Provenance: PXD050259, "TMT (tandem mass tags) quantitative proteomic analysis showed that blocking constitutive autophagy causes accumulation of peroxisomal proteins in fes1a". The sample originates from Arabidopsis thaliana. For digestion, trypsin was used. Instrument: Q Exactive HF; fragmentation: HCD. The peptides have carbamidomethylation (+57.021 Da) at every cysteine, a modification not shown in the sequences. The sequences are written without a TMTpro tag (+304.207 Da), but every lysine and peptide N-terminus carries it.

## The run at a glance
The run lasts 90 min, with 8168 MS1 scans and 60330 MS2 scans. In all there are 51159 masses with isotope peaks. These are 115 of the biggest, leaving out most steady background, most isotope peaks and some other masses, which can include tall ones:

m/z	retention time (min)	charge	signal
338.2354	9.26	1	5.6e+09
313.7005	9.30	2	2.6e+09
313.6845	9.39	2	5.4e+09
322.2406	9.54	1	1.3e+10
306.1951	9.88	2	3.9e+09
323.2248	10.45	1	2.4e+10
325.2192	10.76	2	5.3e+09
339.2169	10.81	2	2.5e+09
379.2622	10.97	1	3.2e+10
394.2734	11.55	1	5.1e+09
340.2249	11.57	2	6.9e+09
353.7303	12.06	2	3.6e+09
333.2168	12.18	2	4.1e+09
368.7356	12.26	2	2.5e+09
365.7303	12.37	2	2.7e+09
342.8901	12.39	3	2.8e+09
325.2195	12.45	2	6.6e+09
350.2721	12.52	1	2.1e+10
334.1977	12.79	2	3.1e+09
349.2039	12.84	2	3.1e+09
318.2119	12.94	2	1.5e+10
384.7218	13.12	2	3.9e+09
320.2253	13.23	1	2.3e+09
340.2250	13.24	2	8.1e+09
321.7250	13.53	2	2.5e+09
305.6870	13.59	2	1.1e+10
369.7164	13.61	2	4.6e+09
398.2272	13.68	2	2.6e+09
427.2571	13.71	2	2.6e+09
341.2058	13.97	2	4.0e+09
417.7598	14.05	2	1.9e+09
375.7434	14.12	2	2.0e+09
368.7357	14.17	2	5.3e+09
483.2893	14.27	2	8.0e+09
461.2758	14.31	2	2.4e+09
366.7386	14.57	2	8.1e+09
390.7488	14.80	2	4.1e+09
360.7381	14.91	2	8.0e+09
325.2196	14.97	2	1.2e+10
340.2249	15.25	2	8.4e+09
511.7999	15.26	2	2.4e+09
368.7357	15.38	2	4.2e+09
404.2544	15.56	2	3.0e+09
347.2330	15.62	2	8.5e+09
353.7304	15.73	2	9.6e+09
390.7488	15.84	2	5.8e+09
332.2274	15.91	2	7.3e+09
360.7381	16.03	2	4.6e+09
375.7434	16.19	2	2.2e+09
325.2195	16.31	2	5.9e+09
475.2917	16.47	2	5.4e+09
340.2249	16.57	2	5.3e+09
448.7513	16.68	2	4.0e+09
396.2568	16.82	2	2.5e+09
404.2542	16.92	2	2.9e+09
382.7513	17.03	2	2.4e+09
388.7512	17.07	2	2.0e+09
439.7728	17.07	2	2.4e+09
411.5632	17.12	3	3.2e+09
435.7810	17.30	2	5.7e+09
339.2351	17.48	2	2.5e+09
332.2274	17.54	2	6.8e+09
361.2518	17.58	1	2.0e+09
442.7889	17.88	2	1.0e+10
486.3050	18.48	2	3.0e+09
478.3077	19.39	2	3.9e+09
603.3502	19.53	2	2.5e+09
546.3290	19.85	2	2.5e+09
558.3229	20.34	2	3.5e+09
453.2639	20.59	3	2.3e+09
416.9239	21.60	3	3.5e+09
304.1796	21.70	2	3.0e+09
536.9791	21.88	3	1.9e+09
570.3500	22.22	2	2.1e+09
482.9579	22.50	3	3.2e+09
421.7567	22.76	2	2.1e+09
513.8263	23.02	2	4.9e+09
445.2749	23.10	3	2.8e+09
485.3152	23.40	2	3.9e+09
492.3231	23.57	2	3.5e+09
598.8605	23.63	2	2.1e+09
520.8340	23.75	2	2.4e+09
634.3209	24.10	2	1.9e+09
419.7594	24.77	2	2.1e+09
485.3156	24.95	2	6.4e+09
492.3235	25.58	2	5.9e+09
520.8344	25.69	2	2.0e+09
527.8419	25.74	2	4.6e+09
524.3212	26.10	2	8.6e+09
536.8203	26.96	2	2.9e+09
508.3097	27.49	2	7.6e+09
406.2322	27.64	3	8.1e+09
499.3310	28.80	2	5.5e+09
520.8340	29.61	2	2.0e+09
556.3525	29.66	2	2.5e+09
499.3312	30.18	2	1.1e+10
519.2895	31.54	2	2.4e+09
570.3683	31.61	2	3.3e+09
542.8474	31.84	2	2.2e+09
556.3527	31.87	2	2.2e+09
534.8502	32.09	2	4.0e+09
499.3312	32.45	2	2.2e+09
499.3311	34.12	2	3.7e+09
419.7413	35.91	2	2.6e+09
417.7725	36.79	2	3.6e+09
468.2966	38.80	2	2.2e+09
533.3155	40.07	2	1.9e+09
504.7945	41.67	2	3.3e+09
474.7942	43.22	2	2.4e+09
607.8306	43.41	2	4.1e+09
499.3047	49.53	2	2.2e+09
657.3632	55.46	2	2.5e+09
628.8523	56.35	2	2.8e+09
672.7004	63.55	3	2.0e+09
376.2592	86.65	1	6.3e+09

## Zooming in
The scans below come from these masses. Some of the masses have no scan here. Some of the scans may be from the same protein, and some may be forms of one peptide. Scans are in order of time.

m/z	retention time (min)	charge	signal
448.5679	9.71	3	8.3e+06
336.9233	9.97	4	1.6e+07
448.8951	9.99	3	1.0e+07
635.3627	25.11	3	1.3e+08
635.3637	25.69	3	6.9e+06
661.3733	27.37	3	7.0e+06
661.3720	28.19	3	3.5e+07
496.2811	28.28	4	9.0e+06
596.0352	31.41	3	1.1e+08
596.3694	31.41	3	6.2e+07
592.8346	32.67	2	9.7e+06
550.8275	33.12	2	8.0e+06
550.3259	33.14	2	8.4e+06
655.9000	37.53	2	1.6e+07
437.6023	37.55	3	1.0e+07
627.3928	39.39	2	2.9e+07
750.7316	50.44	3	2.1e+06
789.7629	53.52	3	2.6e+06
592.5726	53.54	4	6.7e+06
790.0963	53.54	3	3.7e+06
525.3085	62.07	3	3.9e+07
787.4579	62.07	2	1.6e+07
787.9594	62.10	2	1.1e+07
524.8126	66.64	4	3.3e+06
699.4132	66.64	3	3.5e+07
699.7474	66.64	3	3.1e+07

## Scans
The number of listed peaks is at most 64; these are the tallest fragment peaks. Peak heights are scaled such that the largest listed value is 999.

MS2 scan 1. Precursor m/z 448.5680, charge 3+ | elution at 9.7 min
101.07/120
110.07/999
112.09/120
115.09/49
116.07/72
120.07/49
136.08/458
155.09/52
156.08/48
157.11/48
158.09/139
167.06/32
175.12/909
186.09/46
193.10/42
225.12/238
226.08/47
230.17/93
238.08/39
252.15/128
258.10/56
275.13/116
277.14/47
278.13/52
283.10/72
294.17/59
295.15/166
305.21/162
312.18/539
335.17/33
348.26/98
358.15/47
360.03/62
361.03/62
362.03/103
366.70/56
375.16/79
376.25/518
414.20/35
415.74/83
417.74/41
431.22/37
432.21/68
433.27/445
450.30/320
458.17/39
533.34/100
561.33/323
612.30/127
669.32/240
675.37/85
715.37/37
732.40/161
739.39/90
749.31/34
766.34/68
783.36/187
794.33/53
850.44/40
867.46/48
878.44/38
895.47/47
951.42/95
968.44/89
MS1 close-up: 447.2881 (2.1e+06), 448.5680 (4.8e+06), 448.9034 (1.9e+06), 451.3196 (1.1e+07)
Proposed peptide: AGQNGYHHR
Confidence in the match: 99%
Could also be: none
Interpreted peaks:
y1 175.12
y2 312.18
y3(2+) 225.12
y4 612.30
y5 669.32
y5(2+) 335.17
y6 783.36
y8 968.44
b1 376.25
b2 433.27
b3 561.33
b4 675.37
b5 732.40
b6 895.47
y1-18 157.11
y1-17 158.09
y2-18 294.17
y2-17 295.15
y3-18 431.22
y3-17 432.21
y6-17 766.34
y8-17 951.42
b5-17 715.37
b6-17 878.44
a1 348.26
a3 533.34
a6 867.46
int. GQ 186.09
int. HH 275.13
int. GYH 358.15
Q immonium 101.07
H immonium 110.07
R-17 immonium 112.09
Y immonium 136.08
whole tag 305.21

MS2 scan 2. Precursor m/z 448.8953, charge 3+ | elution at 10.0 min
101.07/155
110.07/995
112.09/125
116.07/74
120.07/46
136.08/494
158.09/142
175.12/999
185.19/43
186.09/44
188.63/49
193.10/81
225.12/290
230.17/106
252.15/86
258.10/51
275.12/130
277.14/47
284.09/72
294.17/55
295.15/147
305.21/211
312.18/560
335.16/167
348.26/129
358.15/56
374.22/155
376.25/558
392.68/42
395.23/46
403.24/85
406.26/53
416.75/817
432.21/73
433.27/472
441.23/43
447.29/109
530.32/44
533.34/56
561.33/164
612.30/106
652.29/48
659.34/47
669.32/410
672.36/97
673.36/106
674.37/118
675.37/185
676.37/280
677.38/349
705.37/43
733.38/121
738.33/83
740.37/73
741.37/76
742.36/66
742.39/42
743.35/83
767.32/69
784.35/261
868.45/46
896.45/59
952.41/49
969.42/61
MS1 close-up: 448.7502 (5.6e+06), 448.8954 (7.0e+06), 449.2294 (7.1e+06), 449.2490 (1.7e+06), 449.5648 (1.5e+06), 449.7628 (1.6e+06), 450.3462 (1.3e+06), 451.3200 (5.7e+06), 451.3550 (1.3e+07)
Relative to scan 1, this peptide measures about 0.98 Da heavier. Shared peaks include scan 1's b2, b3, y1, y2, y3(2+), y4, y5 and y5(2+). Shifted by that mass: scan 1's b5 to 733.38, b6 to 896.45, y6 to 784.35, y8 to 969.42.
Proposed peptide: AGQN[Deamidated]GYHHR
Confidence in the match: 99%
Could also be: none
Interpreted peaks:
y1 175.12
y2 312.18
y3(2+) 225.12
y4 612.30
y5 669.32
y5(2+) 335.16
y6 784.35
y6(2+) 392.68
y8 969.42
b1 376.25
b2 433.27
b3 561.33
b5 733.38
b6 896.45
y1-17 158.09
y2-18 294.17
y2-17 295.15
y3-17 432.21
y5-17 652.29
y6-17 767.32
y8-17 952.41
b4-17 659.34
a1 348.26
a3 533.34
a6 868.45
int. GQ 186.09
int. HH 275.12
int. GYH 358.15
Q immonium 101.07
H immonium 110.07
R-17 immonium 112.09
Y immonium 136.08
whole tag 305.21

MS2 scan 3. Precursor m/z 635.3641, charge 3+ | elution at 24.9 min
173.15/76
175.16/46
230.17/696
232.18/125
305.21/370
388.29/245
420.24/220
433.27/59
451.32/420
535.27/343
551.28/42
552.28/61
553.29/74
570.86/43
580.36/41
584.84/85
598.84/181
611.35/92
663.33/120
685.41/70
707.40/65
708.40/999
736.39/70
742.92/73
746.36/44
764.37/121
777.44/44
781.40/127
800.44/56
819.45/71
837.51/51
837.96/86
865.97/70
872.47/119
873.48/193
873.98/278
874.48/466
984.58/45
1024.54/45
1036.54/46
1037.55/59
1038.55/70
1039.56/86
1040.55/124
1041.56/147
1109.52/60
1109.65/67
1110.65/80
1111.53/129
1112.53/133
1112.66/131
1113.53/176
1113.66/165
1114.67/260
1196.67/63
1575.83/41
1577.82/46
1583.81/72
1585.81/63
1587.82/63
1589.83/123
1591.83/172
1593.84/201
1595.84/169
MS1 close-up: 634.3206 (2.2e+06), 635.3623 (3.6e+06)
Proposed peptide: DDQTKPCK
Confidence in the match: 99%
Could also be: none
Interpreted peaks:
y1 451.32
y2 611.35
y3 708.40
y4(2+) 570.86
y6(2+) 685.41
y7(2+) 742.92
b1 420.24
b2 535.27
b3 663.33
b4 764.37
b5 1196.67
b5(2+) 598.84
b4-18 746.36
int. DQTK 777.44
whole tag 305.21

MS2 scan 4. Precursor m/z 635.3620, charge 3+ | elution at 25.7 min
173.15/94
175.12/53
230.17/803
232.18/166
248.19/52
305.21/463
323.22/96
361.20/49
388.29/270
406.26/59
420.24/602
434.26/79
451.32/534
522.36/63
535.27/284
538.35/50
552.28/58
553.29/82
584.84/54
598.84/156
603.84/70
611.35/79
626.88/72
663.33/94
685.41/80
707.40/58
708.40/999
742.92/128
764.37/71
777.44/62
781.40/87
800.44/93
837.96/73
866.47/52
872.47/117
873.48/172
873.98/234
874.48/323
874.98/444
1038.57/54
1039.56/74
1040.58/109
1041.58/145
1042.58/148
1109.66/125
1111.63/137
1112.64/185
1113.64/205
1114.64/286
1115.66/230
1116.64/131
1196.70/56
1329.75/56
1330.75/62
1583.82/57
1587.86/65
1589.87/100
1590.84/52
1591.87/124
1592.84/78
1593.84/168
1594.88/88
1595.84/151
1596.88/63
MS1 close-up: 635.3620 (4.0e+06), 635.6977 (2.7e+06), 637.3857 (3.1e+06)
Same precursor as scan 3. Shared peaks include scan 3's b3, b4, b5(2+), y1, y2, y3, y6(2+) and y7(2+).
Proposed peptide: DDQTKPCK
Confidence in the match: 99%
Could also be: none
Interpreted peaks:
y1 451.32
y2 611.35
y3 708.40
y6(2+) 685.41
y7(2+) 742.92
b1 420.24
b2 535.27
b3 663.33
b4 764.37
b5(2+) 598.84
int. DQTK 777.44
whole tag 305.21

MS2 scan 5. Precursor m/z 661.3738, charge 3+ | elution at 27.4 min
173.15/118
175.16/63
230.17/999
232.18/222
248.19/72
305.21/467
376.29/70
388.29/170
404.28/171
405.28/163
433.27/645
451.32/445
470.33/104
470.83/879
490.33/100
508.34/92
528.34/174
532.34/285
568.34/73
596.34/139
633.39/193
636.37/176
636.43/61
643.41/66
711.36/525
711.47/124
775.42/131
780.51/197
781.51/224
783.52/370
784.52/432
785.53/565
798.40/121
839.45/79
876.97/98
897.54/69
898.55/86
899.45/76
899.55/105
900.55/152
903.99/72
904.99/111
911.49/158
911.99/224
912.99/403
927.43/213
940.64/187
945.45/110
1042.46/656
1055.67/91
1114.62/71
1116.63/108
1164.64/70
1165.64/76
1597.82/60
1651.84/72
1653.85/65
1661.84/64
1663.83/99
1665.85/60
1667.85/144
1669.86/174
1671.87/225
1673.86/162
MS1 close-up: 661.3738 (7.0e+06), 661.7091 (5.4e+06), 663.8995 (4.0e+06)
Proposed peptide: QYDSEDGKK
Confidence in the match: 98%
Could also be: none
Interpreted peaks:
y1 451.32
y3 940.64
y3(2+) 470.83
y4 1055.67
y4(2+) 528.34
y6(2+) 636.37
y8(2+) 775.42
b1 433.27
b2 596.34
b3 711.36
b4 798.40
b5 927.43
b6 1042.46
a1 405.28
a2 568.34
a5 899.45
whole tag 305.21

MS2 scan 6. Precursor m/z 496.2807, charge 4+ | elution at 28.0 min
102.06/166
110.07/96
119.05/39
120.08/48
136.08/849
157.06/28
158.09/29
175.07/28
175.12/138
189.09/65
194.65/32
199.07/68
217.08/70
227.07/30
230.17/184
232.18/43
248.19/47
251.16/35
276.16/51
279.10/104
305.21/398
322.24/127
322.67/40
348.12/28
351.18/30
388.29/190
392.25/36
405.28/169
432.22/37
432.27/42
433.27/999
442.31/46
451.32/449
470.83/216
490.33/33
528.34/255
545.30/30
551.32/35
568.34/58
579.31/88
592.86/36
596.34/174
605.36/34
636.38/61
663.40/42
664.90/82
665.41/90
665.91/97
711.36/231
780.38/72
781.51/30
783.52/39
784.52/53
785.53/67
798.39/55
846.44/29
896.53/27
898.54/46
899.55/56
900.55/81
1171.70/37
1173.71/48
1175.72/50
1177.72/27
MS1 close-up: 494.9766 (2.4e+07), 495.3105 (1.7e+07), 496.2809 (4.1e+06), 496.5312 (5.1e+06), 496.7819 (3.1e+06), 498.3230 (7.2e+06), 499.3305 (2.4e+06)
Same neutral mass as scan 5, at another charge. Shared peaks include scan 5's b1, b2, b3, b4, y1, y3(2+), y4(2+) and y6(2+).
Proposed peptide: QYDSEDGKK
Confidence in the match: 99%
Could also be: none
Interpreted peaks:
y1 451.32
y2(2+) 442.31
y3(2+) 470.83
y4(2+) 528.34
y5(2+) 592.86
y6(2+) 636.38
b1 433.27
b2 596.34
b3 711.36
b4 798.39
b2-17 579.31
b4-18 780.38
a1 405.28
a2 568.34
int. SE-28 189.09
int. SE-18 199.07
int. SE 217.08
int. YD 279.10
int. GK 490.33
int. DGK 605.36
E immonium 102.06
Y immonium 136.08
whole tag 305.21

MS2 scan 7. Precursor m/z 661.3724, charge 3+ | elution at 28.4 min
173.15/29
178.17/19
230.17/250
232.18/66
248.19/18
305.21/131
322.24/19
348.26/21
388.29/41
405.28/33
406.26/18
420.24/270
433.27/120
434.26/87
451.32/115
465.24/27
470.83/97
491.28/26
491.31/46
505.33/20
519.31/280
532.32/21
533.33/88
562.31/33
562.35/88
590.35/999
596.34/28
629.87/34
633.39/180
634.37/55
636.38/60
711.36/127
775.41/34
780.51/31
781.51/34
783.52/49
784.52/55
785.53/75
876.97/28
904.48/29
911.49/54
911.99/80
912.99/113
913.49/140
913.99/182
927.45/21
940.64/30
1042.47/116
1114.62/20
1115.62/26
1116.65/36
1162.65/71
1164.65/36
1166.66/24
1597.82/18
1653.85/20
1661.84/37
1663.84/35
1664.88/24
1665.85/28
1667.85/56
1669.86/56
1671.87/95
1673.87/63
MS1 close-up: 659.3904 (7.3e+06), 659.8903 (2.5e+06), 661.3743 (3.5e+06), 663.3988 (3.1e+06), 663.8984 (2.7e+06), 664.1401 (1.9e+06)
The same neutral mass as scan 6, at another charge and at about the same time. The peaks in common include that scan's b1, b2, b3, y1, y3(2+) and y6(2+).
Proposed peptide: QYDSEDGKK
Confidence in the match: 99%
Could also be: none
Interpreted peaks:
y1 451.32
y3 940.64
y3(2+) 470.83
y6(2+) 636.38
y8(2+) 775.41
b1 433.27
b2 596.34
b3 711.36
b6 1042.47
a1 405.28
whole tag 305.21

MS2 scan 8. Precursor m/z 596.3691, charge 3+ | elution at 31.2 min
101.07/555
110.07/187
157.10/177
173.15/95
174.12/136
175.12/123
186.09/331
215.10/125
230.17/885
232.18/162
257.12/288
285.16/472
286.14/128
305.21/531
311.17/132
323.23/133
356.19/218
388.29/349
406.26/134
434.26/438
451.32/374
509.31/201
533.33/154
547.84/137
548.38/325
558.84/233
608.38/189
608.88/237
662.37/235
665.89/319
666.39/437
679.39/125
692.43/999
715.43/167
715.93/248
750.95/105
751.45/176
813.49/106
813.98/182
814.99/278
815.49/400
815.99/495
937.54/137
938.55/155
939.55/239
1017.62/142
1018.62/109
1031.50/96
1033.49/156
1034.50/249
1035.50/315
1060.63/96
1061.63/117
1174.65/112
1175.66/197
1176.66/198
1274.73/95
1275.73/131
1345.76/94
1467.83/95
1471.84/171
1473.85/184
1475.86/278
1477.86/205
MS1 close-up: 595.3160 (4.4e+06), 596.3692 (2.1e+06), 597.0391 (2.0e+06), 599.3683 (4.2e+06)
Proposed peptide: EVEKPGSK via the M+1 peak
Confidence in the match: 95%
Could also be: none
Interpreted peaks:
y1 451.32
y4 692.43
b1 434.26
b2 533.33
b3 662.37
b4(2+) 547.84
a1 406.26
whole tag 305.21

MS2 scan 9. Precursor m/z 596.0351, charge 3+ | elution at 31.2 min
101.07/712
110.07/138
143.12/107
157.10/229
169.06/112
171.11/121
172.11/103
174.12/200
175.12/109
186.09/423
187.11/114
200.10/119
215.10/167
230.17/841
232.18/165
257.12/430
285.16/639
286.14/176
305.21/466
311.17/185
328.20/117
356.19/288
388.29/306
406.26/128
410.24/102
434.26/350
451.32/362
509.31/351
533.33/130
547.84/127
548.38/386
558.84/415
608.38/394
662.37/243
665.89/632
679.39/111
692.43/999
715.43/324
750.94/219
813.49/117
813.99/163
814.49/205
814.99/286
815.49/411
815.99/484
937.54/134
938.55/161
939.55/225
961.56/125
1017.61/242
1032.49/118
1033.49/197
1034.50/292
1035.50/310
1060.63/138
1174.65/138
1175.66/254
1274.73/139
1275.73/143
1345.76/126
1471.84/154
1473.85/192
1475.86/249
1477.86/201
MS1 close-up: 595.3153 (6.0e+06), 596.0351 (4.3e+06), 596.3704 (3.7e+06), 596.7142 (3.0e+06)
Proposed peptide: EVEKPGSK
Confidence in the match: 90%
Could also be: none
Interpreted peaks:
y1 451.32
y4 692.43
b1 434.26
b2 533.33
b3 662.37
b4(2+) 547.84
a1 406.26
whole tag 305.21

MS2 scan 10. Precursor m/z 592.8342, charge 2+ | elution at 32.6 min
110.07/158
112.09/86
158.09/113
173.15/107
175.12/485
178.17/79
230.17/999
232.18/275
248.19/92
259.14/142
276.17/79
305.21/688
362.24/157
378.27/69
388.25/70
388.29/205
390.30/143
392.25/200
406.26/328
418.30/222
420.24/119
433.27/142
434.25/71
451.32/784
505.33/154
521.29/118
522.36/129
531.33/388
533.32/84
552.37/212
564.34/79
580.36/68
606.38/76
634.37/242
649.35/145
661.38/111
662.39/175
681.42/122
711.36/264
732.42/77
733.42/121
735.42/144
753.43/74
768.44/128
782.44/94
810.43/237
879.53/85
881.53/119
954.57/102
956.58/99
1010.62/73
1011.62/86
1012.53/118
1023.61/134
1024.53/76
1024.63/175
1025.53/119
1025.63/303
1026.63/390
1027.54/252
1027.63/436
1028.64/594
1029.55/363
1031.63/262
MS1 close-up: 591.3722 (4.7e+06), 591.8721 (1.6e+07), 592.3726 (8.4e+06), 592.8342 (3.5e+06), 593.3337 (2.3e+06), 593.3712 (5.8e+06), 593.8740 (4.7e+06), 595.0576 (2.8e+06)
Proposed peptide: GYEGVVTR
Confidence in the match: 90%
Could also be: none
Interpreted peaks:
y1 175.12
y2 276.17
y5 531.33
b1 362.24
b4 711.36
b5 810.43
y1-17 158.09
y2-17 259.14
a5 782.44
R-17 immonium 112.09
whole tag 305.21

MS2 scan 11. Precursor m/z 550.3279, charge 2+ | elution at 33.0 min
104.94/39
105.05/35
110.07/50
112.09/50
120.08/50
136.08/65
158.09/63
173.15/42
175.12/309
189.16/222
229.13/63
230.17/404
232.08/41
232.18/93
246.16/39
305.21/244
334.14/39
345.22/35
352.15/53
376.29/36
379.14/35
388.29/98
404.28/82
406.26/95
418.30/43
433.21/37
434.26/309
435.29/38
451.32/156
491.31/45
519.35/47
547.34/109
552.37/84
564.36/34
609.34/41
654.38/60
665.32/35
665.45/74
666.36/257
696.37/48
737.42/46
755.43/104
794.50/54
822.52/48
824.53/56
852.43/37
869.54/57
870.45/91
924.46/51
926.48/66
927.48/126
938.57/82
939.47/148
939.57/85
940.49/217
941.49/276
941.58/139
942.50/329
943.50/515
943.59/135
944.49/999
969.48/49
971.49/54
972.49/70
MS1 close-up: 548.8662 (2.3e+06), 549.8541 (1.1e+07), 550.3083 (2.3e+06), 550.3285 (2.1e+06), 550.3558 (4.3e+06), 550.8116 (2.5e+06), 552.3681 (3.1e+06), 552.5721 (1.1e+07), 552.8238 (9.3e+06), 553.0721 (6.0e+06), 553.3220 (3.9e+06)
Proposed peptide: VSYTVAR
Confidence in the match: 90%
Could also be: none
Interpreted peaks:
y1 175.12
y2 246.16
y3 345.22
y5 609.34
y6 696.37
b1 404.28
b2 491.31
b3 654.38
b4 755.43
y1-17 158.09
y2-17 229.13
b4-18 737.42
a1 376.29
R-17 immonium 112.09
Y immonium 136.08
whole tag 305.21

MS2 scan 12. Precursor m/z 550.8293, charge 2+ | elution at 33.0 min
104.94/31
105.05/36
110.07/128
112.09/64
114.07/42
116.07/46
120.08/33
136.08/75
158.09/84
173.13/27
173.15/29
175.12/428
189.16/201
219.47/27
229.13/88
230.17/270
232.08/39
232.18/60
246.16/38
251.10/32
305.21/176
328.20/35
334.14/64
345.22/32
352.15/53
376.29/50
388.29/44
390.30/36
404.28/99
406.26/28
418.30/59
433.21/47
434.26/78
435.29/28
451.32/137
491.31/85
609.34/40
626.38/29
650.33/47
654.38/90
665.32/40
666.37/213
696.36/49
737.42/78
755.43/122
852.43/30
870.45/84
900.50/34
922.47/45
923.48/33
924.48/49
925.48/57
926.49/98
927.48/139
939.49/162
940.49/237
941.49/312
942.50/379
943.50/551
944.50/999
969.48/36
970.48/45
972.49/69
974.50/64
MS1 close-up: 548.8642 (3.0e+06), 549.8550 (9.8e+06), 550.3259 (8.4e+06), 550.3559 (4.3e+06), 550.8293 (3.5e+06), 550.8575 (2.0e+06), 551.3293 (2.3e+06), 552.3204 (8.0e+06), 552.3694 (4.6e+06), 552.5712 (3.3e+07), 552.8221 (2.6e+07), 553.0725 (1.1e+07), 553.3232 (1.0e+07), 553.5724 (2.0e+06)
Proposed peptide: VSYTVAR via the M+1 peak
Confidence in the match: 99%
Could also be: none
Interpreted peaks:
y1 175.12
y2 246.16
y3 345.22
y5 609.34
y6 696.36
b1 404.28
b2 491.31
b3 654.38
b4 755.43
y1-17 158.09
y2-17 229.13
y3-17 328.20
b4-18 737.42
a1 376.29
a3 626.38
int. SYT-18 334.14
int. SYT 352.15
R-17 immonium 112.09
Y immonium 136.08
whole tag 305.21

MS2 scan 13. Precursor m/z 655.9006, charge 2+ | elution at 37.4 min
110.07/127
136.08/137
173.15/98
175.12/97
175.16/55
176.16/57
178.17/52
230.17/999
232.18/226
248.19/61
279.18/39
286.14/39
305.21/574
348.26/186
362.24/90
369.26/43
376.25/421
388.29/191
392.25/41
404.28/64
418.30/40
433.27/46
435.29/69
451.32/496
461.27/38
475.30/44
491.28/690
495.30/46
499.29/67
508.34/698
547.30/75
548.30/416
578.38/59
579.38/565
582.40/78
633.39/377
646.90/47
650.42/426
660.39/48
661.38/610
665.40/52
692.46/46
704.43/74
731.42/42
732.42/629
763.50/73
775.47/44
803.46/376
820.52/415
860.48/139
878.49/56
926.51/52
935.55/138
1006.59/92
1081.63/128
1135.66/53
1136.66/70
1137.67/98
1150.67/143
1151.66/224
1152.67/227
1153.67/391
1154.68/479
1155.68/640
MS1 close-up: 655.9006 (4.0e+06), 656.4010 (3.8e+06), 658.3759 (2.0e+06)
Proposed peptide: ADGLAAGK
Confidence in the match: 99%
Could also be: none
Interpreted peaks:
y1 451.32
y2 508.34
y3 579.38
y4 650.42
y5 763.50
y6 820.52
y7 935.55
b1 376.25
b2 491.28
b3 548.30
b4 661.38
b5 732.42
b6 803.46
b7 860.48
y4-17 633.39
a1 348.26
a5 704.43
a6 775.47
p-18(2+) 646.90
int. DGL 286.14
whole tag 305.21

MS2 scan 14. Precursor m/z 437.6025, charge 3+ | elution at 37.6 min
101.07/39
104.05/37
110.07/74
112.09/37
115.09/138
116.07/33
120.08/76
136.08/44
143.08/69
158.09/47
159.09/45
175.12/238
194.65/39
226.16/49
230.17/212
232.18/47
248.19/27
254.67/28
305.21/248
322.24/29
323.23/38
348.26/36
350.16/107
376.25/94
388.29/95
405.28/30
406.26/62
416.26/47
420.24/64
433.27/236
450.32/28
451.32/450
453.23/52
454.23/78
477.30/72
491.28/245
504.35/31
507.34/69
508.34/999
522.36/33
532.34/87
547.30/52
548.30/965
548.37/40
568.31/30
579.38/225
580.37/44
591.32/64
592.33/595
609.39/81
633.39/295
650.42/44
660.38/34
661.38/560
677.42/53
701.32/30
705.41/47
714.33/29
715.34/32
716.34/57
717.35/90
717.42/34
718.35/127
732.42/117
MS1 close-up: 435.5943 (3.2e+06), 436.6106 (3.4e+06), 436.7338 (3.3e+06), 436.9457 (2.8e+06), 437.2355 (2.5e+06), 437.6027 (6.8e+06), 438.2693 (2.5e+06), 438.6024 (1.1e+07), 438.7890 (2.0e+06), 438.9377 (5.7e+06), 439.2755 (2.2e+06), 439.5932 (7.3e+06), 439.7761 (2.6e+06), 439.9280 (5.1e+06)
The same neutral mass as scan 13, at another charge and at about the same time. Recurring here: that scan's b2, b3, b4, b5, y1, y2, y3 and y4.
Proposed peptide: ADGLAAGK
Confidence in the match: 99%
Could also be: none
Interpreted peaks:
y1 451.32
y1(2+) 226.16
y2 508.34
y2(2+) 254.67
y3 579.38
y4 650.42
b1 376.25
b2 491.28
b3 548.30
b4 661.38
b5 732.42
y4-17 633.39
a1 348.26
int. AA-28 115.09
int. AA 143.08
whole tag 305.21

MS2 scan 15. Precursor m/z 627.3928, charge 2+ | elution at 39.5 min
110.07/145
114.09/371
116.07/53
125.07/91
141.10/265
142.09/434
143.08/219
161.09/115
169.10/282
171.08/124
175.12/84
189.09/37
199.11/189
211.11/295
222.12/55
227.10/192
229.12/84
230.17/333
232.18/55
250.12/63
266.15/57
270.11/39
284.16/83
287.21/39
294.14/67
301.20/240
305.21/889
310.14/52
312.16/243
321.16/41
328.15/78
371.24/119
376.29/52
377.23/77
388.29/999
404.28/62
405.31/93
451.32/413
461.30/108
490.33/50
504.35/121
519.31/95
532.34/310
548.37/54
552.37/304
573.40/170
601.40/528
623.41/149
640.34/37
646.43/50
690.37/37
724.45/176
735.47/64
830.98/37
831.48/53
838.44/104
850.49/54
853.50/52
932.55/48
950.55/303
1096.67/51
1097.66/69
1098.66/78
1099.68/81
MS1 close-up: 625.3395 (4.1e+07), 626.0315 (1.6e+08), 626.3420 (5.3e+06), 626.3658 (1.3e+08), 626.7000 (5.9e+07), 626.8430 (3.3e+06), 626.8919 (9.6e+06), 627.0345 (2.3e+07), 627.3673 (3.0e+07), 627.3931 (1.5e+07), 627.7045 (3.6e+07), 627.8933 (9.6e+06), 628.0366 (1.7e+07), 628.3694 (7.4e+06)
Proposed peptide: unassigned

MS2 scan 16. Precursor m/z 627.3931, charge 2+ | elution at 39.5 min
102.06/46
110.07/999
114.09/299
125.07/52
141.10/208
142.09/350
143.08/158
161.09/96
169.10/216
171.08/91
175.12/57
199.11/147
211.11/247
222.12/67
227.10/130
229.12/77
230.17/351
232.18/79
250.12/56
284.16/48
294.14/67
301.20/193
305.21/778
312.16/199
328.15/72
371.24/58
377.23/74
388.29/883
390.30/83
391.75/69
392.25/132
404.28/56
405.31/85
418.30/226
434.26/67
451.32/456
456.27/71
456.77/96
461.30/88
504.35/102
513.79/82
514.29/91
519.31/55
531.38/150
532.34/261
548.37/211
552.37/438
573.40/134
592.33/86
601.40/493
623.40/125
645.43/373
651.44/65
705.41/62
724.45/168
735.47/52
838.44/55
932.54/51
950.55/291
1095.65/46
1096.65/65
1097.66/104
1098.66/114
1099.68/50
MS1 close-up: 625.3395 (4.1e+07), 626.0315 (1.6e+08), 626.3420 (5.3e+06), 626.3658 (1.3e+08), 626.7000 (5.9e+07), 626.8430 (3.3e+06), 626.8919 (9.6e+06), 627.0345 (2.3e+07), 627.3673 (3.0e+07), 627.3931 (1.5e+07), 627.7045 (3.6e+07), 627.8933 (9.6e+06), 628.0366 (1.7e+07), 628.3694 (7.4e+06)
Proposed peptide: no peptide assigned

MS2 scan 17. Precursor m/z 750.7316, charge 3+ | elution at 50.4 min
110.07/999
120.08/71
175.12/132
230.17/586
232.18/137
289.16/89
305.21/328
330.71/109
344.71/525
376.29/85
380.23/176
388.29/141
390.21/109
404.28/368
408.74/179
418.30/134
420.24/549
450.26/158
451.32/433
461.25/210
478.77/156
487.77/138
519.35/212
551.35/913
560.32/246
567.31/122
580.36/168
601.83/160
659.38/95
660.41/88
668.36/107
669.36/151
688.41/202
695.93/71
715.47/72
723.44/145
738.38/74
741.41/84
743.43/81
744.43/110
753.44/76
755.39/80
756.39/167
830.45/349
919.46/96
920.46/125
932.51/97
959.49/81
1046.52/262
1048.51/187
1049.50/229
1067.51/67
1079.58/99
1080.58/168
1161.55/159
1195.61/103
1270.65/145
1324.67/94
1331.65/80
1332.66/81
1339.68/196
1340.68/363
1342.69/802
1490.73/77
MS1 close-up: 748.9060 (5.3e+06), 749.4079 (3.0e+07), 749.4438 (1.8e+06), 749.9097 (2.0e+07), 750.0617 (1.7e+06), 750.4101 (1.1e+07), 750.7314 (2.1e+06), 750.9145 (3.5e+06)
Proposed peptide: VFHAGTGLDSEGNVVATGGR via the M+2 peak
Confidence in the match: 99%
Could also be: none
Interpreted peaks:
y1 175.12
y3 289.16
y4 390.21
y5 461.25
y6 560.32
y7 659.38
y9 830.45
y10 959.49
y11 1046.52
y12 1161.55
y14 1331.65
b1 404.28
b2 551.35
b3 688.41
b3(2+) 344.71
b4(2+) 380.23
b5(2+) 408.74
b7(2+) 487.77
b9(2+) 601.83
b12(2+) 738.38
y8-17 756.39
b6-18(2+) 450.26
b7-18(2+) 478.77
a1 376.29
H immonium 110.07
F immonium 120.08
whole tag 305.21
y14 isotope 1332.66

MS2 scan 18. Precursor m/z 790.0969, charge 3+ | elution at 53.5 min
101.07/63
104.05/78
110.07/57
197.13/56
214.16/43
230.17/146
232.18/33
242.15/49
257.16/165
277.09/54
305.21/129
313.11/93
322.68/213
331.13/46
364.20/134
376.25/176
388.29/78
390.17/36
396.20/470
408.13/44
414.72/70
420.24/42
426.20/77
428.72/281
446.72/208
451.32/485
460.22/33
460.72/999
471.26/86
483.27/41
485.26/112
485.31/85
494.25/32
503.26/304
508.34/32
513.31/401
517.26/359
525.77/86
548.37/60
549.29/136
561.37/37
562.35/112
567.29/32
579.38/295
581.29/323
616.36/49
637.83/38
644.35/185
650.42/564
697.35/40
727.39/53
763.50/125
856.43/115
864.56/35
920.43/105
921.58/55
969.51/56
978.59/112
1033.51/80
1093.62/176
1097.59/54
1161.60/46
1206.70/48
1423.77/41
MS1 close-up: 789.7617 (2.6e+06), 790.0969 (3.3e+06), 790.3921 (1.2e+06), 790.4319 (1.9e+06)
Proposed peptide: AHMM[Oxidation]EIQIN[Deamidated]GGTIAQK via the M+1 peak
Confidence in the match: 90%
Could also be: none
Interpreted peaks:
y1 451.32
y2 579.38
y3 650.42
y4 763.50
y5 864.56
y7 978.59
y8 1093.62
y9 1206.70
b1 376.25
b2 513.31
b2(2+) 257.16
b3 644.35
b3(2+) 322.68
b4(2+) 396.20
b5 920.43
b5(2+) 460.72
b6 1033.51
b6(2+) 517.26
b7(2+) 581.29
b8(2+) 637.83
y2-18 561.37
y2-17 562.35
b4-64 727.39
b5-64 856.43
b6-64 969.51
a2 485.31
a3 616.36
int. IQ-28 214.16
int. IQ 242.15
int. M[Oxidation]E 277.09
int. N[Deamidated]GGT 331.13
int. M[Oxidation]EI 390.17
int. MM[Oxidation]E 408.13
Q immonium 101.07
M immonium 104.05
H immonium 110.07
whole tag 305.21

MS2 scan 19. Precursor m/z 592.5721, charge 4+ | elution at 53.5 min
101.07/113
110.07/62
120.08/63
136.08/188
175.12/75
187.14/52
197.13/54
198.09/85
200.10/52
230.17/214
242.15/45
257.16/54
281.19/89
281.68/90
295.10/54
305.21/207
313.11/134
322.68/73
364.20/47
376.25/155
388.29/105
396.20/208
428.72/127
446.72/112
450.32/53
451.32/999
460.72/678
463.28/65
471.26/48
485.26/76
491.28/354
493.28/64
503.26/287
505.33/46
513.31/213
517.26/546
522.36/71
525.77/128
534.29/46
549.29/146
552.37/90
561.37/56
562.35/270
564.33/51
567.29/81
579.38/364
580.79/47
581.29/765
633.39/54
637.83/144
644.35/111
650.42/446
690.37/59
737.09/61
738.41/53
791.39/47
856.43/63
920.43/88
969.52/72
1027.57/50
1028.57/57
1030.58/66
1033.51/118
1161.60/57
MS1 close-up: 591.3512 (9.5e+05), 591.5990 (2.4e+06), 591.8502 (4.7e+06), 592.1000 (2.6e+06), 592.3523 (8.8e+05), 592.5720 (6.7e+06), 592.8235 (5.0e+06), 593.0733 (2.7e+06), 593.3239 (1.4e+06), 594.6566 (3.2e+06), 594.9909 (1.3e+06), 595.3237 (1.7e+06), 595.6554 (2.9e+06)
Proposed peptide: AHMM[Oxidation]EIQIN[Deamidated]GGTIAQK
Confidence in the match: 90%
Could also be: none
Interpreted peaks:
y1 451.32
y2 579.38
y3 650.42
b1 376.25
b2 513.31
b2(2+) 257.16
b3 644.35
b3(2+) 322.68
b4 791.39
b4(2+) 396.20
b5 920.43
b5(2+) 460.72
b6 1033.51
b6(2+) 517.26
b7(2+) 581.29
b8(2+) 637.83
y2-18 561.37
y2-17 562.35
y2-17(2+) 281.68
y3-17 633.39
b5-64 856.43
b6-64 969.52
int. AQ 200.10
int. IQ 242.15
Q immonium 101.07
H immonium 110.07
whole tag 305.21

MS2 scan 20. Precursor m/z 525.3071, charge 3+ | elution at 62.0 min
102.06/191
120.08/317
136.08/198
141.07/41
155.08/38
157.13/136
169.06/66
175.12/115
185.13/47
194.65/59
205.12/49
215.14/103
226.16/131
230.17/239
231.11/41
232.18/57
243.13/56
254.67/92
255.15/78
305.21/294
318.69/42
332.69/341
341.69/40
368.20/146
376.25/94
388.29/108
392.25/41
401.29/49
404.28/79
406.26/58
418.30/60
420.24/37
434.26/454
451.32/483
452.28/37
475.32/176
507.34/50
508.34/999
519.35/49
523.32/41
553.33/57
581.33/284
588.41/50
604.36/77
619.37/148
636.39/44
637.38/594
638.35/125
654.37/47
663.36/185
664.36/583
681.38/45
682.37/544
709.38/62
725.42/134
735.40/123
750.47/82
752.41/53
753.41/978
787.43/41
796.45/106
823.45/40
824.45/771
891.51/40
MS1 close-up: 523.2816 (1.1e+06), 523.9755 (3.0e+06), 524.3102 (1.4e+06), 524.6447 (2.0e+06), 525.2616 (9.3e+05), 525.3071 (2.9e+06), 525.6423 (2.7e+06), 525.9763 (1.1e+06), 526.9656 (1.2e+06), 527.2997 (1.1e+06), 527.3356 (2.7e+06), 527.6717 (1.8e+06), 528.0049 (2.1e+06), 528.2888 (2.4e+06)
Proposed peptide: EFTAAIEGK
Confidence in the match: 99%
Could also be: none
Interpreted peaks:
y1 451.32
y1(2+) 226.16
y2 508.34
y2(2+) 254.67
y3 637.38
y4 750.47
b1 434.26
b2 581.33
b3 682.37
b4 753.41
b5 824.45
y3-18 619.37
b3-18 664.36
b4-18 735.40
a1 406.26
a2 553.33
a4 725.42
a5 796.45
int. AI-28 157.13
int. AI 185.13
int. IE-28 215.14
int. IE 243.13
E immonium 102.06
F immonium 120.08
whole tag 305.21

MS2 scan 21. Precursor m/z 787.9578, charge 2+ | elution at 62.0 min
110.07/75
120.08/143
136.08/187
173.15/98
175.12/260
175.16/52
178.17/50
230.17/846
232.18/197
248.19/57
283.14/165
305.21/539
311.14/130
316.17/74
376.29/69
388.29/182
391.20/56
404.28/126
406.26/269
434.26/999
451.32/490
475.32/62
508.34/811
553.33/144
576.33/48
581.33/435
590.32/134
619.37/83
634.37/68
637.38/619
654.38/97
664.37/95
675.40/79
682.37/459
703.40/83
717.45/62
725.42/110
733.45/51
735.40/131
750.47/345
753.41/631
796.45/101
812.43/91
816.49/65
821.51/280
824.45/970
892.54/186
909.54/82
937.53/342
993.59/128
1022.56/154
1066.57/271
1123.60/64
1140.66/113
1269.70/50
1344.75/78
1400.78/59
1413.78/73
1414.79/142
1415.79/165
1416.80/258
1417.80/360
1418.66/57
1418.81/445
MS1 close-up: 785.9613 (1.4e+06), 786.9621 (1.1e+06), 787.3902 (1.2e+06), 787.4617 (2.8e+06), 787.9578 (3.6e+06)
Proposed peptide: EFTAAIEGK via the M+1 peak
Confidence in the match: 99%
Could also be: none
Interpreted peaks:
y1 451.32
y2 508.34
y3 637.38
y4 750.47
y5 821.51
y6 892.54
y7 993.59
y8 1140.66
b1 434.26
b2 581.33
b3 682.37
b4 753.41
b5 824.45
b6 937.53
b7 1066.57
b8 1123.60
y3-18 619.37
y4-17 733.45
b3-18 664.37
b4-18 735.40
a1 406.26
a2 553.33
a3 654.38
a4 725.42
a5 796.45
a6 909.54
int. FTAA 391.20
F immonium 120.08
whole tag 305.21

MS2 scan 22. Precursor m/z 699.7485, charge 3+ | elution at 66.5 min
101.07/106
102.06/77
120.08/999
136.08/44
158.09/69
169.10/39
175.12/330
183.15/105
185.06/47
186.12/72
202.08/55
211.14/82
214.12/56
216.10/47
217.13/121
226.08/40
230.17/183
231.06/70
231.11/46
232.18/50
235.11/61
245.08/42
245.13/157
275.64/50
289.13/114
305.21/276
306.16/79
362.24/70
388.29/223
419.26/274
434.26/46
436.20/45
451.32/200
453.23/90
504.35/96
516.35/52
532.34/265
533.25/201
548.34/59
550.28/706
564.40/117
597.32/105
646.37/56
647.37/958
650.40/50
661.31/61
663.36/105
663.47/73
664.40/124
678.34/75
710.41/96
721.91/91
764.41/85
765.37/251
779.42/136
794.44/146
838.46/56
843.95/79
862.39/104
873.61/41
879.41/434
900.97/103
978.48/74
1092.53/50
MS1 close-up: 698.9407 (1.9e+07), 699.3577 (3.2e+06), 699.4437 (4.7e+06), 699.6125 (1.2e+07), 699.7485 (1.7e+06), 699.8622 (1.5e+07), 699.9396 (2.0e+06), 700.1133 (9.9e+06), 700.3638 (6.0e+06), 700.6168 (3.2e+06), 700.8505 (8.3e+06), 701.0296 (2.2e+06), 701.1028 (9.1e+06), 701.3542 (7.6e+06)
Proposed peptide: EYIQEQGAPIVIK via the M+1 peak
Confidence in the match: 90%
Could also be: none
Interpreted peaks:
y1 451.32
y2 564.40
y3 663.47
y5 873.61
b1 434.26
b2 597.32
b3 710.41
b4 838.46
Q immonium 101.07
E immonium 102.06
Y immonium 136.08
whole tag 305.21

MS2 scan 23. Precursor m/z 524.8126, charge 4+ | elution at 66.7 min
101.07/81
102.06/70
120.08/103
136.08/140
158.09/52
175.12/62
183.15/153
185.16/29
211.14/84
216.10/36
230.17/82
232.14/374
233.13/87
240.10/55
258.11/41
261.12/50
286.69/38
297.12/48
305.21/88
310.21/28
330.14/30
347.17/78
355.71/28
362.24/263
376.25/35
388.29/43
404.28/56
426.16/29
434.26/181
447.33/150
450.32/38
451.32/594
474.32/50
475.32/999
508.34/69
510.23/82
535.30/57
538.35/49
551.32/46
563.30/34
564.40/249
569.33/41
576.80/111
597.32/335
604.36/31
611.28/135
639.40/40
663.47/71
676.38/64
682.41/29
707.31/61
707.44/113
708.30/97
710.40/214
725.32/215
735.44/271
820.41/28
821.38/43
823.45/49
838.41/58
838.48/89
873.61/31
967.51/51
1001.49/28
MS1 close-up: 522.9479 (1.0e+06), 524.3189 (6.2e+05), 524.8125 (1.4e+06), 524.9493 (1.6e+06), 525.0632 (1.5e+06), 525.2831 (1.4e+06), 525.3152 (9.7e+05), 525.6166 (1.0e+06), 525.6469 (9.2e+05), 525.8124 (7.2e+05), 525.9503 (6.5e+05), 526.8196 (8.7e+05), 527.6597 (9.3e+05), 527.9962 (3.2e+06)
Proposed peptide: EYIQEQGAPIVIK
Confidence in the match: 99%
Could also be: none
Interpreted peaks:
y1 451.32
y2 564.40
y3 663.47
y5 873.61
b1 434.26
b2 597.32
b3 710.40
b5 967.51
a2 569.33
a3 682.41
int. PIV 310.21
Q immonium 101.07
E immonium 102.06
Y immonium 136.08
whole tag 305.21
Likely co-fragmented peptide: GIPYLNTYDGR (3+, m/z 524.95): y1 175.12, y2 232.14, y3 347.17, b2 475.32, y4 510.23, y5 611.28, y6 725.32, b4 735.44, y7 838.41

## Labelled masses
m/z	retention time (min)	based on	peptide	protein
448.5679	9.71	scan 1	AGQNGYHHR	ARP1 (or a close relative)
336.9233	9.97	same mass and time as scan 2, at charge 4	AGQN[Deamidated]GYHHR	ARP1 (or a close relative)
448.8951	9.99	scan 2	AGQN[Deamidated]GYHHR	ARP1 (or a close relative)
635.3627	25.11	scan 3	DDQTKPCK	ARP1
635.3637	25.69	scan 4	DDQTKPCK	ARP1
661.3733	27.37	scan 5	QYDSEDGKK	ARP1
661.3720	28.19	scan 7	QYDSEDGKK	ARP1
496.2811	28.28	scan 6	QYDSEDGKK	ARP1
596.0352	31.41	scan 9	EVEKPGSK	ARP1
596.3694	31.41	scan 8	EVEKPGSK via the M+1 peak	ARP1
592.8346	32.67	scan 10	GYEGVVTR	ARP1 (or a close relative)
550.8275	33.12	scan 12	VSYTVAR via the M+1 peak	ARP1 (or a close relative)
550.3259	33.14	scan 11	VSYTVAR	ARP1 (or a close relative)
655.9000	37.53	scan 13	ADGLAAGK	PUR2
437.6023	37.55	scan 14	ADGLAAGK	PUR2
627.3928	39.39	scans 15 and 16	unknown	-
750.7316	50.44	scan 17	VFHAGTGLDSEGNVVATGGR via the M+2 peak	PUR2
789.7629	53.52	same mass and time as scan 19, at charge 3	AHMM[Oxidation]EIQIN[Deamidated]GGTIAQK	ARP1
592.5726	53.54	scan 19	AHMM[Oxidation]EIQIN[Deamidated]GGTIAQK	ARP1
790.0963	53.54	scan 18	AHMM[Oxidation]EIQIN[Deamidated]GGTIAQK via the M+1 peak	ARP1
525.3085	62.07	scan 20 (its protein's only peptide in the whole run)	EFTAAIEGK	PHB6 (rests on one peptide)
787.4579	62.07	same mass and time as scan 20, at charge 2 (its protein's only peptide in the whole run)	EFTAAIEGK	PHB6 (rests on one peptide)
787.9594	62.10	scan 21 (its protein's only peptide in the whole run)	EFTAAIEGK via the M+1 peak	PHB6 (rests on one peptide)
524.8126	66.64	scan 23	EYIQEQGAPIVIK	PUR2
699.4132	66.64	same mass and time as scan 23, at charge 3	EYIQEQGAPIVIK	PUR2
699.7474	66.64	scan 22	EYIQEQGAPIVIK via the M+1 peak	PUR2

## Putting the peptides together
- Scans 1, 2, 3, 4, 5, 6, 7, 8, 9, 10, 11, 12, 18 and 19: 7 peptides of Large ribosomal subunit protein uL3z (ARP1, P17094). These scans cover residues 35-42, 59-66, 136-144, 179-194, 228-235 and 263-278 of its 389 residues. 3 of the peptides could also come from a close relative.
- Scans 13, 14, 17, 22 and 23: 3 peptides of Phosphoribosylamine--glycine ligase, chloroplastic (PUR2, P52420). These scans cover residues 228-248 and 462-481 of its 532 residues.